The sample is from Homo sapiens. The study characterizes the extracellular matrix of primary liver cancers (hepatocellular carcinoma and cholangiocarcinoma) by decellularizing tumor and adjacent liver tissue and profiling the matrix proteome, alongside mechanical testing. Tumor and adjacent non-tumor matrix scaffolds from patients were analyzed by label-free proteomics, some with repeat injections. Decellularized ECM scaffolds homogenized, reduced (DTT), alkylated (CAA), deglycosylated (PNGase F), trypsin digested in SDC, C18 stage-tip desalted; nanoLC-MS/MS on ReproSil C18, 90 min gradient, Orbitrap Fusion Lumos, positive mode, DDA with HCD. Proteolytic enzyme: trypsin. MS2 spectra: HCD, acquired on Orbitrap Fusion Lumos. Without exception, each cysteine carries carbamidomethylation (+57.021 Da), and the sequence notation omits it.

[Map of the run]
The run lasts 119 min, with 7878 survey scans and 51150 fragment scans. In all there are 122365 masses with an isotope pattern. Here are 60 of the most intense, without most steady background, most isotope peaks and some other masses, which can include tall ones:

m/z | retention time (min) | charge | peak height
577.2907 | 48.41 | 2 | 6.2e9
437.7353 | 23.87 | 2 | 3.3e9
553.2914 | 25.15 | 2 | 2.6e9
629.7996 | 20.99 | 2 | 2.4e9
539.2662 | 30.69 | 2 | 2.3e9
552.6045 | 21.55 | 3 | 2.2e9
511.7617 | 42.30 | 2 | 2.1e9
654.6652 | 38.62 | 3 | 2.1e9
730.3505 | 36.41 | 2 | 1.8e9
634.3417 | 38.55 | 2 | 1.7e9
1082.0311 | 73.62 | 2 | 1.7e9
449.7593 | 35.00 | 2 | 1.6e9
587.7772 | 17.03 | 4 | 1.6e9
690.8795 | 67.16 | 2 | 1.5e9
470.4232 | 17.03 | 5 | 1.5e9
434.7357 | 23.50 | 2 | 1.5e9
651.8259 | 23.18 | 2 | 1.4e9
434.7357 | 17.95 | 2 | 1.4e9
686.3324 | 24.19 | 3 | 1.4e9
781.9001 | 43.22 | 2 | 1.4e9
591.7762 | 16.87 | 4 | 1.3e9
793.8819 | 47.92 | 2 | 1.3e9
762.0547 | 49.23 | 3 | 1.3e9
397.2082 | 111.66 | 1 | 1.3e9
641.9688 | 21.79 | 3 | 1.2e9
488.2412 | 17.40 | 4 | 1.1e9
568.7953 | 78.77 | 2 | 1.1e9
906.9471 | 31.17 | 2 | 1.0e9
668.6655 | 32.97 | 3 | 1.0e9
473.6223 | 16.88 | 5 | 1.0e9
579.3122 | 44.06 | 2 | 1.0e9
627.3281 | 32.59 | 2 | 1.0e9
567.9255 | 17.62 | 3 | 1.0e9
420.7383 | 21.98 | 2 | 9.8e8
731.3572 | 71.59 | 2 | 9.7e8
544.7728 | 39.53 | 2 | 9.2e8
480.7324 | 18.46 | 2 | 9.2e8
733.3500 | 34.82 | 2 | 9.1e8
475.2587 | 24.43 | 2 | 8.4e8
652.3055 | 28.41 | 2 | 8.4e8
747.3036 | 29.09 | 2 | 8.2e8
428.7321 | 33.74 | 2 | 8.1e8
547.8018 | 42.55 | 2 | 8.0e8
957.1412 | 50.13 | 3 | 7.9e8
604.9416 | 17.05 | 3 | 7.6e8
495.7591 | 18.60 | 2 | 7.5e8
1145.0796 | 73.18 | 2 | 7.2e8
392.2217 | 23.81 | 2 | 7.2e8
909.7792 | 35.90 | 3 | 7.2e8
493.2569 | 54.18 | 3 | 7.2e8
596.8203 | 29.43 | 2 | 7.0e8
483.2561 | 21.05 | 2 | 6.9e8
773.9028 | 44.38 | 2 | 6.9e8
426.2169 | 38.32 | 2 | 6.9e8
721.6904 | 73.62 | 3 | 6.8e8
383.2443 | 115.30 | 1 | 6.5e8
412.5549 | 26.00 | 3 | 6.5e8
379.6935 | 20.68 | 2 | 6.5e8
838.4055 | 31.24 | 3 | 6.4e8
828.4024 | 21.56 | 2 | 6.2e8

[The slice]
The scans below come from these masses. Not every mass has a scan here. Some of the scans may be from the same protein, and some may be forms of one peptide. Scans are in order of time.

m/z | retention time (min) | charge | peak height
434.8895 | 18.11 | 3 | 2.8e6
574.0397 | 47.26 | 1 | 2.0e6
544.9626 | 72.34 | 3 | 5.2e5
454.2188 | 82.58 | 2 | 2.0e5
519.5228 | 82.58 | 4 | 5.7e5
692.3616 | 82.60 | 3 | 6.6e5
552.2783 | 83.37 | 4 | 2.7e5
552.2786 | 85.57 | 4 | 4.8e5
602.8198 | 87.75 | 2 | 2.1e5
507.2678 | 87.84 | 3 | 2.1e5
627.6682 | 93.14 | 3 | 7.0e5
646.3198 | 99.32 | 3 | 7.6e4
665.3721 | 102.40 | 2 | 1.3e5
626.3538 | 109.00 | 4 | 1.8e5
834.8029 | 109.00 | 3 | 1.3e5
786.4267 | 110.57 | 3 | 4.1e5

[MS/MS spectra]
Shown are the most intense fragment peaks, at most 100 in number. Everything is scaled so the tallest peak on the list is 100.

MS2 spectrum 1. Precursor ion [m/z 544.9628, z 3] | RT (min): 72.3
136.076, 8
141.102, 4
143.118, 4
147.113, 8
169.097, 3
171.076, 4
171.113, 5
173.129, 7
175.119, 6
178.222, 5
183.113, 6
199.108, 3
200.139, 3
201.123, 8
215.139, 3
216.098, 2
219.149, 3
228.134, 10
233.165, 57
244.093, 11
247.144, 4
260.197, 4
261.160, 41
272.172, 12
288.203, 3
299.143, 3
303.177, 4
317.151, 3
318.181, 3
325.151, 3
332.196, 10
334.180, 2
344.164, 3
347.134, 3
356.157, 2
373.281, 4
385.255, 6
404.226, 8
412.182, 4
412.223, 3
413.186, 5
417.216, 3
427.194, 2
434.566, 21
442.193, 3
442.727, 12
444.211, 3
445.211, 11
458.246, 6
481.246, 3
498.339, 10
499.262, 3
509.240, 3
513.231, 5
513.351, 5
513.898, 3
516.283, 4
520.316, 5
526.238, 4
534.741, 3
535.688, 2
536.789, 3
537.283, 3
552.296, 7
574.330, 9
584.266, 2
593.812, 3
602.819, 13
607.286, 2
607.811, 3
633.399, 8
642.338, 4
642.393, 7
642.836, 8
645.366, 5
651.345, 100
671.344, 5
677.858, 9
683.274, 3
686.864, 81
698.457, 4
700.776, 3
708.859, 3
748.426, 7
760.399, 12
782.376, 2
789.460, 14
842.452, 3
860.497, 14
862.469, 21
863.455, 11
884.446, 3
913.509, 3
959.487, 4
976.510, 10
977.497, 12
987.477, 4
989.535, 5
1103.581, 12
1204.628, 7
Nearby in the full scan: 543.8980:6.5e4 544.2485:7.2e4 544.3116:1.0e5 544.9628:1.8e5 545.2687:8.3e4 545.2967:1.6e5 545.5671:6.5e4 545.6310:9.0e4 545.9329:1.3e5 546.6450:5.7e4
Peak assignments:
y1	175.119
y2	272.172
y3	385.255
y4	513.351
y5	642.393
y6	789.460
y7	860.497
y8	989.535
y9	1103.581
y9^2	552.296
y10	1204.628
y10^2	602.819
y11^2	651.345
y11^3	434.566
y12^2	686.864
y12^3	458.246
y13^2	760.399
b2	261.160
b3	332.196
y10-18^2	593.812
y11-18^2	642.338
y11-17^2	642.836
y12-18^2	677.858
a2	233.165
internal-AP-28	141.102
internal-AP	169.097
internal-PT-28	171.113
internal-PT	199.108
internal-TN	216.098
internal-NE	244.093
internal-PTNE	442.193
internal-PTNEA	513.231
First choice: LFAPTNEAFEKLPR
Conf.: 99%

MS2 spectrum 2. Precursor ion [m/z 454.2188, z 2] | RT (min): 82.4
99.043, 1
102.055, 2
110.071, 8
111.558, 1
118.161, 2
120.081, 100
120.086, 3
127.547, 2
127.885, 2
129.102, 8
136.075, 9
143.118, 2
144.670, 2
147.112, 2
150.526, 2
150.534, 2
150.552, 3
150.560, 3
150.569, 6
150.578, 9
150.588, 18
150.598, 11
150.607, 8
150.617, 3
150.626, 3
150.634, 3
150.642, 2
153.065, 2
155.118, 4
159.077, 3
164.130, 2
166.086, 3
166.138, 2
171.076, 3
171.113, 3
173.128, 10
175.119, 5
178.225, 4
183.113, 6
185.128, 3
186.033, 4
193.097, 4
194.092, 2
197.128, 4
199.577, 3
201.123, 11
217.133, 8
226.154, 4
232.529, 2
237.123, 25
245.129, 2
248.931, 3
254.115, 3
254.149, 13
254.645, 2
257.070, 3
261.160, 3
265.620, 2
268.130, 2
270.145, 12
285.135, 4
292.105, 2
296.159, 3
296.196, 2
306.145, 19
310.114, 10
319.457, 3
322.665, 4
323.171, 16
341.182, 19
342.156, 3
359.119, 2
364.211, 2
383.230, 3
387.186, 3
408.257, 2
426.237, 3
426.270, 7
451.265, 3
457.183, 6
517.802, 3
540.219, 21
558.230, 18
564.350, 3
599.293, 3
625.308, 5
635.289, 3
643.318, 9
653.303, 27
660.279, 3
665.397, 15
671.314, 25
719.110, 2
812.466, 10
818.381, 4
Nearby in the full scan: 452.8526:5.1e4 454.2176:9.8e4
Peak assignments:
y2	237.123
b3	310.114
b4	457.183
b5	558.230
b6	671.314
b7	818.381
b3-18	292.105
b5-18	540.219
b6-18	653.303
a6	643.318
internal-GHF	342.156
immonium H	110.071
immonium F	120.081
First choice: DGHFTLFA
Conf.: 95%

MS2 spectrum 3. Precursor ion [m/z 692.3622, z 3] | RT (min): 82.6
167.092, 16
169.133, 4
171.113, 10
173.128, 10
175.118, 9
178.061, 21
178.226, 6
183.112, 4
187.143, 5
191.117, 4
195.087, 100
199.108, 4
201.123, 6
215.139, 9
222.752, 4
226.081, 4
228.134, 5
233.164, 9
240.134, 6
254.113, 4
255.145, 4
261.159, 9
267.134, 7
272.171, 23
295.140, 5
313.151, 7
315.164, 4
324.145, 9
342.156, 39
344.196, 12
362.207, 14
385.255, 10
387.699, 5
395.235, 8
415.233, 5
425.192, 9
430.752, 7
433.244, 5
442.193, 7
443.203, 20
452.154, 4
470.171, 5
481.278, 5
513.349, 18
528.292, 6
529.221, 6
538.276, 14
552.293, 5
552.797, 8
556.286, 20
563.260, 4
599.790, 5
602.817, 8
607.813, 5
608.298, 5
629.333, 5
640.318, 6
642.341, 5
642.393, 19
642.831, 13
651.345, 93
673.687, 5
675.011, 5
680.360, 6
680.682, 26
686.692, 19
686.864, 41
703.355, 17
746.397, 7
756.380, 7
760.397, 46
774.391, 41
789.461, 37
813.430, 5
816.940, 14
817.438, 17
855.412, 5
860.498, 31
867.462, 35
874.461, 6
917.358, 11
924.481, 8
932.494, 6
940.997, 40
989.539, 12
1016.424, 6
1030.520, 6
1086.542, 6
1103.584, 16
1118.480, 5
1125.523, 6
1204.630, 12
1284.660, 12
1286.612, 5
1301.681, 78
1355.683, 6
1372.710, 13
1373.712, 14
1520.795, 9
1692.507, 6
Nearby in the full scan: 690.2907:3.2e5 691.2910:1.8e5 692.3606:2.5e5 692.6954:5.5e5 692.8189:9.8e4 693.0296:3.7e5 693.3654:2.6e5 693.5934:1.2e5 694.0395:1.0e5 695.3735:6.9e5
Relative to scan 1, the neutral mass is about 442.20 Da heavier. Recurring here: scan 1's y8, y9, y9^2, y10, y10^2, y11^2, y12^2 and y13^2. Shifted by that mass: scan 1's b2 to 703.355 (b6 here), b3 to 774.391 (b7 here).
Peak assignments:
y1	175.118
y2	272.171
y3	385.255
y4	513.349
y5	642.393
y6	789.461
y6^2	395.235
y7	860.498
y7^2	430.752
y8	989.539
y9	1103.584
y9^2	552.293
y10	1204.630
y10^2	602.817
y11	1301.681
y11^2	651.345
y12	1372.710
y12^2	686.864
y13^2	760.397
y14^2	816.940
y15^2	867.462
y16^2	940.997
b2	195.087
b3	342.156
b4	443.203
b5	556.286
b6	703.355
b7	774.391
b7^2	387.699
b10	1086.542
b11^2	608.298
b12	1286.612
y2-17	255.145
y11-17	1284.660
y11-18^2	642.341
y11-17^2	642.831
y12-17	1355.683
b3-18	324.145
b4-18	425.192
b5-18	538.276
b7-18	756.380
a2	167.092
a5	528.292
a7	746.397
prec-17^3	686.692
internal-PT-28	171.113
internal-TL-28	187.143
internal-PT	199.108
internal-TL	215.139
internal-LF-28	233.164
internal-LF	261.159
internal-PTN-18	295.140
internal-PTN	313.151
internal-FTL-18	344.196
internal-FTL	362.207
internal-TLFA	433.244
internal-PTNE	442.193
y14^2 iso1	817.438
y12 iso1	1373.712
First choice: GHFTLFAPTNEAFEKLPR
Conf.: 99%

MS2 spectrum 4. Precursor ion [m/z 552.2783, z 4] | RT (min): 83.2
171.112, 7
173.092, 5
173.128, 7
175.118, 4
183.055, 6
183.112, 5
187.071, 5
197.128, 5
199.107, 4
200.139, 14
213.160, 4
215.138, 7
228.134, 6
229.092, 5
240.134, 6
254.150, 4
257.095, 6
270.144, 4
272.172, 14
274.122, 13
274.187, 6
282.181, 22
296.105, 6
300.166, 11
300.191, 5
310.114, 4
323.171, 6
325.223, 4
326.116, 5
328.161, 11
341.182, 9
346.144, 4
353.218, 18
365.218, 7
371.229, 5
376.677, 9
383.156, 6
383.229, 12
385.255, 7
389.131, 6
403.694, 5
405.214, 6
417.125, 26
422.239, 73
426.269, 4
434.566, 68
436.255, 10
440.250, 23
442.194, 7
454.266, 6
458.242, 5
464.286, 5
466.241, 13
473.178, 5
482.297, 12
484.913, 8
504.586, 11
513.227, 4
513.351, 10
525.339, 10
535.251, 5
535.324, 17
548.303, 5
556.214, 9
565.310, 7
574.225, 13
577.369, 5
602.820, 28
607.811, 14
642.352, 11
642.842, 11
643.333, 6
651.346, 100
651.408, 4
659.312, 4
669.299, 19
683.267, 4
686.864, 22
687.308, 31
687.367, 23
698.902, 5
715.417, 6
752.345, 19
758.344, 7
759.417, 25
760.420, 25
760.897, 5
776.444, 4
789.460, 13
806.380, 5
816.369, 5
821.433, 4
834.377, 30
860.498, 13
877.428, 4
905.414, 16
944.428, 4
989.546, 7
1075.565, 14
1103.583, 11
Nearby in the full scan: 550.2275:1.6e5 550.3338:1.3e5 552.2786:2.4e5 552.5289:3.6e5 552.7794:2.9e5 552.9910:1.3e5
Against scan 3, the neutral mass is about 131.02 Da heavier. Shared peaks include that scan's y4, y6, y7, y8, y9, y10^2, y11^2 and y12^2. Shifted by that mass: that scan's b3 to 473.178 (b4 here), b4 to 574.225 (b5 here), b5 to 687.308 (b6 here), b6 to 834.377 (b7 here), b7 to 905.414 (b8 here).
Peak assignments:
y1	175.118
y2	272.172
y3	385.255
y4	513.351
y6	789.460
y7	860.498
y8	989.546
y9	1103.583
y10^2	602.820
y11^2	651.346
y11^3	434.566
y12^2	686.864
y12^3	458.242
b4	473.178
b5	574.225
b6	687.308
b7	834.377
b8	905.414
y7-17^2	422.239
b5-18	556.214
b6-18	669.299
b7-18	816.369
a6	659.312
a7	806.380
internal-PT-28	171.112
internal-TL-18	197.128
internal-PT	199.107
internal-TL	215.138
internal-APT	270.144
internal-EKL-18	353.218
internal-EKL	371.229
internal-FEK	405.214
internal-PTNE	442.194
internal-PTNEA	513.227
y12^2 iso1	687.367
First choice: DGH(+15.99)FTLFAPTNEAFEKLPR
Conf.: 65%
Could also be: something unlisted 35%

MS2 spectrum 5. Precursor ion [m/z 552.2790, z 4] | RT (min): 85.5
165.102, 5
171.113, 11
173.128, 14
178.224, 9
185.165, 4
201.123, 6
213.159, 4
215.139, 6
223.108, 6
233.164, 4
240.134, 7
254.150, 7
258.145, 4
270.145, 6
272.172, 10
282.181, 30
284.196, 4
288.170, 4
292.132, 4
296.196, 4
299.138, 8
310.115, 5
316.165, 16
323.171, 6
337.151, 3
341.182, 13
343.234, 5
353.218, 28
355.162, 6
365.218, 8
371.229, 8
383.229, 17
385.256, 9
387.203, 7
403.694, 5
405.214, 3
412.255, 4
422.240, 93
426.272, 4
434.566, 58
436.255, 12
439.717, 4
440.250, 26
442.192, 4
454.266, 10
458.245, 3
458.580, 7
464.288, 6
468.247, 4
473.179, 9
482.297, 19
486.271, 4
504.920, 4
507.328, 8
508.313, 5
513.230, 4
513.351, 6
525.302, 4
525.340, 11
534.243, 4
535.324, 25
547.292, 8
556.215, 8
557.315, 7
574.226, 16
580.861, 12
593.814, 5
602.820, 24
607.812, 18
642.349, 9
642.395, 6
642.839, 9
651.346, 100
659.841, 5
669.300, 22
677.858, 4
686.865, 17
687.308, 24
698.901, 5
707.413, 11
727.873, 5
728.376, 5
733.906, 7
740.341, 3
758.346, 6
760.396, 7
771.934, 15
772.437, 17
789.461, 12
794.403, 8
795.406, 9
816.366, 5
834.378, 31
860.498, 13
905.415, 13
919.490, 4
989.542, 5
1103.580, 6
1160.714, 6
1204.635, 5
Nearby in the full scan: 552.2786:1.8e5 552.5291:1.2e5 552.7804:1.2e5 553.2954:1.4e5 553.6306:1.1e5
Against scan 3, the neutral mass is about 131.02 Da heavier. Shared peaks include scan 3's y7, y8, y9, y10, y10^2, y11^2, y12^2 and y13^2. Shifted by that mass: that scan's b3 to 473.179 (b4 here), b4 to 574.226 (b5 here), b5 to 687.308 (b6 here), b6 to 834.378 (b7 here), b7 to 905.415 (b8 here).
Peak assignments:
y2	272.172
y3	385.256
y4	513.351
y5	642.395
y6	789.461
y7	860.498
y8	989.542
y9	1103.580
y10	1204.635
y10^2	602.820
y11^2	651.346
y11^3	434.566
y12^2	686.865
y12^3	458.245
y13^2	760.396
b4	473.179
b5	574.226
b6	687.308
b7	834.378
b8	905.415
y6-17	772.437
y7-17^2	422.240
y8-18^2	486.271
y10-18^2	593.814
y11-17^2	642.839
y12-18^2	677.858
b5-18	556.215
b6-18	669.300
b7-18	816.366
internal-TL	215.139
internal-EK-18	240.134
internal-EK	258.145
internal-APT	270.145
internal-FAP	316.165
internal-EKL-18	353.218
internal-EKL	371.229
internal-FEK-18	387.203
internal-FEK	405.214
internal-PTNE	442.192
internal-PTNEA	513.230
First choice: DGH(+15.99)FTLFAPTNEAFEKLPR
Conf.: 55%
Could also be: something unlisted 45%

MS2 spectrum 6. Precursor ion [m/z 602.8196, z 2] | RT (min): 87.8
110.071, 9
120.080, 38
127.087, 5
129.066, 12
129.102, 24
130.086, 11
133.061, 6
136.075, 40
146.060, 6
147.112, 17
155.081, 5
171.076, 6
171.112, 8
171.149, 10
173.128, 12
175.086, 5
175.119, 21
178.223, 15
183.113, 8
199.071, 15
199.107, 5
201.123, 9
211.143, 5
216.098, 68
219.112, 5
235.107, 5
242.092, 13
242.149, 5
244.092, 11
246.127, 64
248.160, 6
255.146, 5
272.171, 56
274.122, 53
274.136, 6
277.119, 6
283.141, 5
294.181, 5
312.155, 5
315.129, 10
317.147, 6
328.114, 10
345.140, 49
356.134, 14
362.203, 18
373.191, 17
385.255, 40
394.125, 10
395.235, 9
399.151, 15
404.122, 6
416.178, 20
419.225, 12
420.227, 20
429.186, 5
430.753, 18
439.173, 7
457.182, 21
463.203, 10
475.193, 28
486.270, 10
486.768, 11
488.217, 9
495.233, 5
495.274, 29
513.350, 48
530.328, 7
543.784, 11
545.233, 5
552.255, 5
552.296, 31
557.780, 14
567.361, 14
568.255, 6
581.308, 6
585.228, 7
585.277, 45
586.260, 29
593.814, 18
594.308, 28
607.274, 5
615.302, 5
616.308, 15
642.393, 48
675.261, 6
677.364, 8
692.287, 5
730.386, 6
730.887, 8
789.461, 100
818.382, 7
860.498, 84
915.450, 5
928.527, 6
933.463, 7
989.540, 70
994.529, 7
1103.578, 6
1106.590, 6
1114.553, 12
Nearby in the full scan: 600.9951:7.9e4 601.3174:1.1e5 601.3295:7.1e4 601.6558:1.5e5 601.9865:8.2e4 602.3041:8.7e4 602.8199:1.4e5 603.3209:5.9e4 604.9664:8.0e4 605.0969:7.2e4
Against scan 1, the neutral mass is about 428.24 Da lighter. Recurring here: scan 1's y3, y4, y5, y6, y7, y8, y9 and y9^2.
Peak assignments:
y1	175.119
y2	272.171
y3	385.255
y4	513.350
y5	642.393
y6	789.461
y6^2	395.235
y7	860.498
y7^2	430.753
y8	989.540
y8^2	495.274
y9	1103.578
y9^2	552.296
b2	216.098
b3	345.140
b4	416.178
b6	692.287
b8	933.463
y2-17	255.146
y8-18^2	486.270
y9-17^2	543.784
b2-17	199.071
b3-17	328.114
b4-17	399.151
b5-18	545.233
b6-17	675.261
b8-18	915.450
a3	317.147
prec-18^2	593.814
prec-17^2	594.308
internal-LP	211.143
internal-AF	219.112
internal-NE	244.092
internal-FE	277.119
internal-NEA	315.129
immonium F	120.080
y8-18^2 iso1	486.768
First choice: TNEAFEKLPR
Conf.: 99%

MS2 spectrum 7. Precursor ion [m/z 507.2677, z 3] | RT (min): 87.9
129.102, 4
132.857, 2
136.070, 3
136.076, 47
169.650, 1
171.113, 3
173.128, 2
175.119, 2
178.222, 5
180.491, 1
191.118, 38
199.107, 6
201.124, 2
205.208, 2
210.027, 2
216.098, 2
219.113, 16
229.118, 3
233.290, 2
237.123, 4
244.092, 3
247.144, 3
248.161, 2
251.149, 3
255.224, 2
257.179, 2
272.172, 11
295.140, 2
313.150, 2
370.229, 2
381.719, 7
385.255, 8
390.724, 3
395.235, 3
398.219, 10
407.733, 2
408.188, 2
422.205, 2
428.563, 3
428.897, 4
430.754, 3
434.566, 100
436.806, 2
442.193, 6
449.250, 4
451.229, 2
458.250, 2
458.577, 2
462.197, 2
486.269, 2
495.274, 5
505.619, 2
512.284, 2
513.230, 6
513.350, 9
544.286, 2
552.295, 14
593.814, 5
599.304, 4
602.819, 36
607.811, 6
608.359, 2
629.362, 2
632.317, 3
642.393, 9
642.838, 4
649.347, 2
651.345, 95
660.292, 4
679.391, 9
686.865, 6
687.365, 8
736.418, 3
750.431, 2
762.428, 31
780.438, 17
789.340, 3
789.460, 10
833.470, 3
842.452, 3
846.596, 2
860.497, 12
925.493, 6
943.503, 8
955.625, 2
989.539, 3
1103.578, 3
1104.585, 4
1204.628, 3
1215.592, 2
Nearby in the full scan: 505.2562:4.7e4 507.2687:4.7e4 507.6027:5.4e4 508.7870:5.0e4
Compared with scan 1, the neutral mass is about 113.09 Da lighter. The peaks in common include that scan's y8, y9, y9^2, y10, y10^2, y11^2, y11^3 and y12^2. Moved by the same mass: scan 1's b3 to 219.113 (b2 here).
Peak assignments:
y1	175.119
y2	272.172
y3	385.255
y4	513.350
y4^2	257.179
y5	642.393
y6	789.460
y6^2	395.235
y7	860.497
y7^2	430.754
y8	989.539
y8^2	495.274
y9	1103.578
y9^2	552.295
y10	1204.628
y10^2	602.819
y11^2	651.345
y11^3	434.566
y12^2	686.865
b2	219.113
b6	660.292
y8-18^2	486.269
y10-18^2	593.814
y11-17^2	642.838
a2	191.118
internal-PT-28	171.113
internal-PT	199.107
internal-TN	216.098
internal-NE	244.092
internal-PTN-18	295.140
internal-PTN	313.150
internal-PTNE	442.193
internal-NEAF	462.197
internal-PTNEA	513.230
y12^2 iso1	687.365
y9 iso1	1104.585
First choice: FAPTNEAFEKLPR
Conf.: 99%

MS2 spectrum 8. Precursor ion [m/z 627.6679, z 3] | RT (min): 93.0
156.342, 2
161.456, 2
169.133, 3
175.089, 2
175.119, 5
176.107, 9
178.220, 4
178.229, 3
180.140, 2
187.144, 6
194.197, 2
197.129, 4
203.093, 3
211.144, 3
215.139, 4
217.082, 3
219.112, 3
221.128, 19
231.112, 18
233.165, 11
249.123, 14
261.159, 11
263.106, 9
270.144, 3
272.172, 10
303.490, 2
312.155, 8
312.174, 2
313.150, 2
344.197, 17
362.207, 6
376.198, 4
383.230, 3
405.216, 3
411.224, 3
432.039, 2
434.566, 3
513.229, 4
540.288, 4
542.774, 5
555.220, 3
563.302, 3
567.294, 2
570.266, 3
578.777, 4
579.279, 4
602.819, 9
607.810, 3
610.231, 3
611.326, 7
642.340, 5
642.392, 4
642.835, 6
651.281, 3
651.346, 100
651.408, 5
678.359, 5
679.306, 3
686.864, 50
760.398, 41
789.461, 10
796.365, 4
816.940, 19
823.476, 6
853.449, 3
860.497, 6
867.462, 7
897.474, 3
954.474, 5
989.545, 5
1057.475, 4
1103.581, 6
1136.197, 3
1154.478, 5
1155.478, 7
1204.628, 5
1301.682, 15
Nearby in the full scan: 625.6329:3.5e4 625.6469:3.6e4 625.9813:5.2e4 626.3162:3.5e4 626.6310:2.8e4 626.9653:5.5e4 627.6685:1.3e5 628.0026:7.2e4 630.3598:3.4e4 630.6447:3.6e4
Compared with scan 3, the neutral mass is about 194.08 Da lighter. Recurring here: scan 3's y10, y10^2, y11, y11^2, y12^2, y13^2, y14^2 and y15^2. Moved by the same mass: scan 3's b4 to 249.123 (b2 here), b5 to 362.207 (b3 here).
Peak assignments:
y1	175.119
y2	272.172
y5	642.392
y6	789.461
y7	860.497
y8	989.545
y9	1103.581
y10	1204.628
y10^2	602.819
y11	1301.682
y11^2	651.346
y12^2	686.864
y13^2	760.398
y14^2	816.940
y15^2	867.462
b2	249.123
b3	362.207
y11-18^2	642.340
y11-17^2	642.835
b2-18	231.112
b3-18	344.197
a2	221.128
internal-TL-28	187.144
internal-TL-18	197.129
internal-LP	211.144
internal-TL	215.139
internal-FA	219.112
internal-LF-28	233.165
internal-LF	261.159
internal-APT	270.144
internal-PTN	313.150
internal-FEK	405.216
internal-PTNEA	513.229
First choice: FTLFAPTNEAFEKLPR
Conf.: 99%

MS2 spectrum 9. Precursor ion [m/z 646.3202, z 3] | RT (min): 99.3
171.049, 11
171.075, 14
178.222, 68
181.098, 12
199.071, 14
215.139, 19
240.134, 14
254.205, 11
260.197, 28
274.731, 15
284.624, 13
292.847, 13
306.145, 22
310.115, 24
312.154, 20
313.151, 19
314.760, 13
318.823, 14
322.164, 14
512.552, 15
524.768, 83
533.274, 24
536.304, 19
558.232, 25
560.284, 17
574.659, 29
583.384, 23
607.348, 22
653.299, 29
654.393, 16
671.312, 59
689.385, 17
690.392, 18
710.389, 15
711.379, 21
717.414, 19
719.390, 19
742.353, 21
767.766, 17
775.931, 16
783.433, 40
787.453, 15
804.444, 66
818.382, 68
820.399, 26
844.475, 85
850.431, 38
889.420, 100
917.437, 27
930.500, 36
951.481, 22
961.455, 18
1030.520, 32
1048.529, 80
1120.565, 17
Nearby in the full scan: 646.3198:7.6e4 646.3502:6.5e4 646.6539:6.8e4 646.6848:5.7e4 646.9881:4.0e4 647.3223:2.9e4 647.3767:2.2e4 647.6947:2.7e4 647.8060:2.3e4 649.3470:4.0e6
Relative to scan 2, this peptide measures about 1029.52 Da heavier. Shared peaks include that scan's b3, b5, b6 and b7.
Peak assignments:
y2	260.197
y4	536.304
y5	607.348
y7	850.431
y8	951.481
y9	1048.529
y9^2	524.768
y10^2	560.284
b3	310.115
b5	558.232
b6	671.312
b7	818.382
b8	889.420
y9-18	1030.520
b6-18	653.299
internal-TL	215.139
internal-PTN	313.151
First choice: DGHFTLFAPTNEAFEKL
Conf.: 99%

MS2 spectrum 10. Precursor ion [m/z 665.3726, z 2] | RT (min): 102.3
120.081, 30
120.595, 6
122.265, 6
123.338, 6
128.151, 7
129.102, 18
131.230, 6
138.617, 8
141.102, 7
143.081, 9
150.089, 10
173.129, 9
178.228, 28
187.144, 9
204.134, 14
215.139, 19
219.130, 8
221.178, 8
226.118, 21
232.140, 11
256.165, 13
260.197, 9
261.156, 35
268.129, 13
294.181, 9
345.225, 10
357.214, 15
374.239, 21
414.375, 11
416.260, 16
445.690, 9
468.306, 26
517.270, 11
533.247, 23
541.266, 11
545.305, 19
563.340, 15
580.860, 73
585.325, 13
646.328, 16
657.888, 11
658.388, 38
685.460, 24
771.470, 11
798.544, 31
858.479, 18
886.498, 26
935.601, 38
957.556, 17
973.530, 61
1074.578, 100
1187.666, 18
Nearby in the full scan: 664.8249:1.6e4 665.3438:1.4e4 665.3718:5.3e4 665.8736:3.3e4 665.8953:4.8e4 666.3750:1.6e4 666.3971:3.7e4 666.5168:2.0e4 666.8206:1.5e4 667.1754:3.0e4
Peak assignments:
y2	232.140
y3	345.225
y4	416.260
y5	545.305
y6	658.388
y7	771.470
y8	886.498
y9	973.530
y10	1074.578
y11	1187.666
b2	143.081
b3	256.165
b4	357.214
y11-18^2	585.325
b6-18	541.266
First choice: AAITSDILEALGR
Conf.: 99%

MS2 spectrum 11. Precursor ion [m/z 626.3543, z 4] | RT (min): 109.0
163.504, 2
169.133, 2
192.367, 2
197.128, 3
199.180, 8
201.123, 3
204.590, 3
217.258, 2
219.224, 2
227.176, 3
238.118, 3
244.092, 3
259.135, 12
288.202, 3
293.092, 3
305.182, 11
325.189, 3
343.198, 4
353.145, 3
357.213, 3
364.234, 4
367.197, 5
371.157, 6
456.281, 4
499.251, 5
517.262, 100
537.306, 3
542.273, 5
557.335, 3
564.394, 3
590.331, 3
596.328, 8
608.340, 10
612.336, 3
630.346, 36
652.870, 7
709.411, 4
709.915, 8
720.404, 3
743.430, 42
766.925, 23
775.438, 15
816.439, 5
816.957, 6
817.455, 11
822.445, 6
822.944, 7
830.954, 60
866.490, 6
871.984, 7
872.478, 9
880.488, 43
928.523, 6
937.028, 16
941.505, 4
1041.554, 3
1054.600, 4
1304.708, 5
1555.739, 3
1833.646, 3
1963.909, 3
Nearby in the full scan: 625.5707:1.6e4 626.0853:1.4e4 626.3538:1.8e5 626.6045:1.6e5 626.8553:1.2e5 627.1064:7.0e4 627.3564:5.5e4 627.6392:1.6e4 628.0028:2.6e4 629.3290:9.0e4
Peak assignments:
y3	305.182
y5	517.262
y5^2	259.135
y6	630.346
y7	743.430
y20^4	537.306
b3	357.213
b4	456.281
b9	941.505
b11^2	596.328
b12^2	652.870
b13^2	709.411
b14^2	766.925
b15^2	830.954
b16^2	880.488
b17^2	937.028
y2-17	201.123
y5-18	499.251
y6-18	612.336
b15-17^2	822.445
b17-17^2	928.523
internal-LI-28	199.180
internal-LI	227.176
internal-DQ	244.092
internal-IHL	364.234
internal-PDSA	371.157
b15-17^2 iso1	822.944
First choice: KDIVTNNGVIHLIDQVLIPDSAK
Conf.: 99%

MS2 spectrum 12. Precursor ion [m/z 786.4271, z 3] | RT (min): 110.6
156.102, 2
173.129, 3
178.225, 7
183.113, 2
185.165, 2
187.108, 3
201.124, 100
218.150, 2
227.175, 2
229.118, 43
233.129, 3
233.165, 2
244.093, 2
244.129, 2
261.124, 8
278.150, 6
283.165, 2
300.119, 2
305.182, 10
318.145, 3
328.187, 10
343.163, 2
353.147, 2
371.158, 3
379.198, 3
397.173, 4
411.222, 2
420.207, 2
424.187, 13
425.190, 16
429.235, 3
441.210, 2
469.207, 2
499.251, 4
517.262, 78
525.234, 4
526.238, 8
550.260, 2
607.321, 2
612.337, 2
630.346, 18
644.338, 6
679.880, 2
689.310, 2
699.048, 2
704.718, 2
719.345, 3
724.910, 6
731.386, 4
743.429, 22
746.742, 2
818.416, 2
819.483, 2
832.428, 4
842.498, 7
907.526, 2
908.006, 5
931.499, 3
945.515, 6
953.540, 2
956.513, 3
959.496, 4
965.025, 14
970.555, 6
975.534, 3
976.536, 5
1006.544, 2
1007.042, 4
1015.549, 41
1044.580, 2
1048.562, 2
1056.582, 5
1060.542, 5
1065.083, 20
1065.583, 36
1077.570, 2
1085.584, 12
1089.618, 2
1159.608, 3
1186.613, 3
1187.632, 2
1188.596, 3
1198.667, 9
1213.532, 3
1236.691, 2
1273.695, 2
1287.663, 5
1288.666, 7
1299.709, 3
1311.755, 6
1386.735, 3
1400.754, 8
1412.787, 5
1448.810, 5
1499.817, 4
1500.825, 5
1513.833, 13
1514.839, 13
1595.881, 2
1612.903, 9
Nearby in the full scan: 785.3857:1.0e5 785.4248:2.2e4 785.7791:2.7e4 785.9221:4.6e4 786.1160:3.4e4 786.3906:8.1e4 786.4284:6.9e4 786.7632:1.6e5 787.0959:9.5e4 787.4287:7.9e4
Compared with scan 11, the neutral mass is about 145.13 Da lighter. Recurring here: scan 11's y3, y5, y6 and y7.
Peak assignments:
y2	218.150
y3	305.182
y4	420.207
y5	517.262
y6	630.346
y7	743.429
y8	842.498
y9	970.555
y10	1085.584
y11	1198.667
y12	1311.755
y13	1448.810
y13^2	724.910
y17^2	908.006
y18^2	965.025
y19^2	1015.549
y20^2	1065.083
b2	229.118
b3	328.187
b4	429.235
b11	1159.608
y5-18	499.251
y6-18	612.337
y18-17^2	956.513
y19-18^2	1006.544
y19-17^2	1007.042
b4-18	411.222
a2	201.124
internal-LI	227.175
internal-DQ	244.093
internal-PDS	300.119
internal-DQV	343.163
internal-PDSA	371.158
y20^2 iso1	1065.583
First choice: DIVTNN(-17.03)GVIHLIDQVLIPDSAK
Conf.: 65%
Could also be: something unlisted 35%

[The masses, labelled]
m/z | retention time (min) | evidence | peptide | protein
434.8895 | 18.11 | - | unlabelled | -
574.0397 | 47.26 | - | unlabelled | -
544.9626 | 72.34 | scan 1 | LFAPTNEAFEKLPR | POSTN
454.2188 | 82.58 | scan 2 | DGHFTLFA | POSTN
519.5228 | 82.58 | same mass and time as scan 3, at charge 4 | GHFTLFAPTNEAFEKLPR | POSTN
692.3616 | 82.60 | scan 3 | GHFTLFAPTNEAFEKLPR | POSTN
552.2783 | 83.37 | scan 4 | DGH(+15.99)FTLFAPTNEAFEKLPR (uncertain) | POSTN, if the peptide is right
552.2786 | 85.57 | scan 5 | DGH(+15.99)FTLFAPTNEAFEKLPR (uncertain) | POSTN, if the peptide is right
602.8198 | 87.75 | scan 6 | TNEAFEKLPR | POSTN
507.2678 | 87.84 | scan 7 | FAPTNEAFEKLPR | POSTN
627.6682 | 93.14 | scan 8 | FTLFAPTNEAFEKLPR | POSTN
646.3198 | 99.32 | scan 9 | DGHFTLFAPTNEAFEKL | POSTN
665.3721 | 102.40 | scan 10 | AAITSDILEALGR | POSTN
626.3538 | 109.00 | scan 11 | KDIVTNNGVIHLIDQVLIPDSAK | POSTN
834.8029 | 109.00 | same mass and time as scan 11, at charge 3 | KDIVTNNGVIHLIDQVLIPDSAK | POSTN
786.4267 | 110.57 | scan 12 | DIVTNN(-17.03)GVIHLIDQVLIPDSAK (uncertain) | POSTN, if the peptide is right

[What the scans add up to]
- Scans 1, 2, 3, 6, 7, 8, 9, 10 and 11: 9 peptides of Periostin (POSTN, Q15063). These scans cover residues 253-284 and 349-371 of its 836 residues. Scans 4, 5 and 12 may belong here too.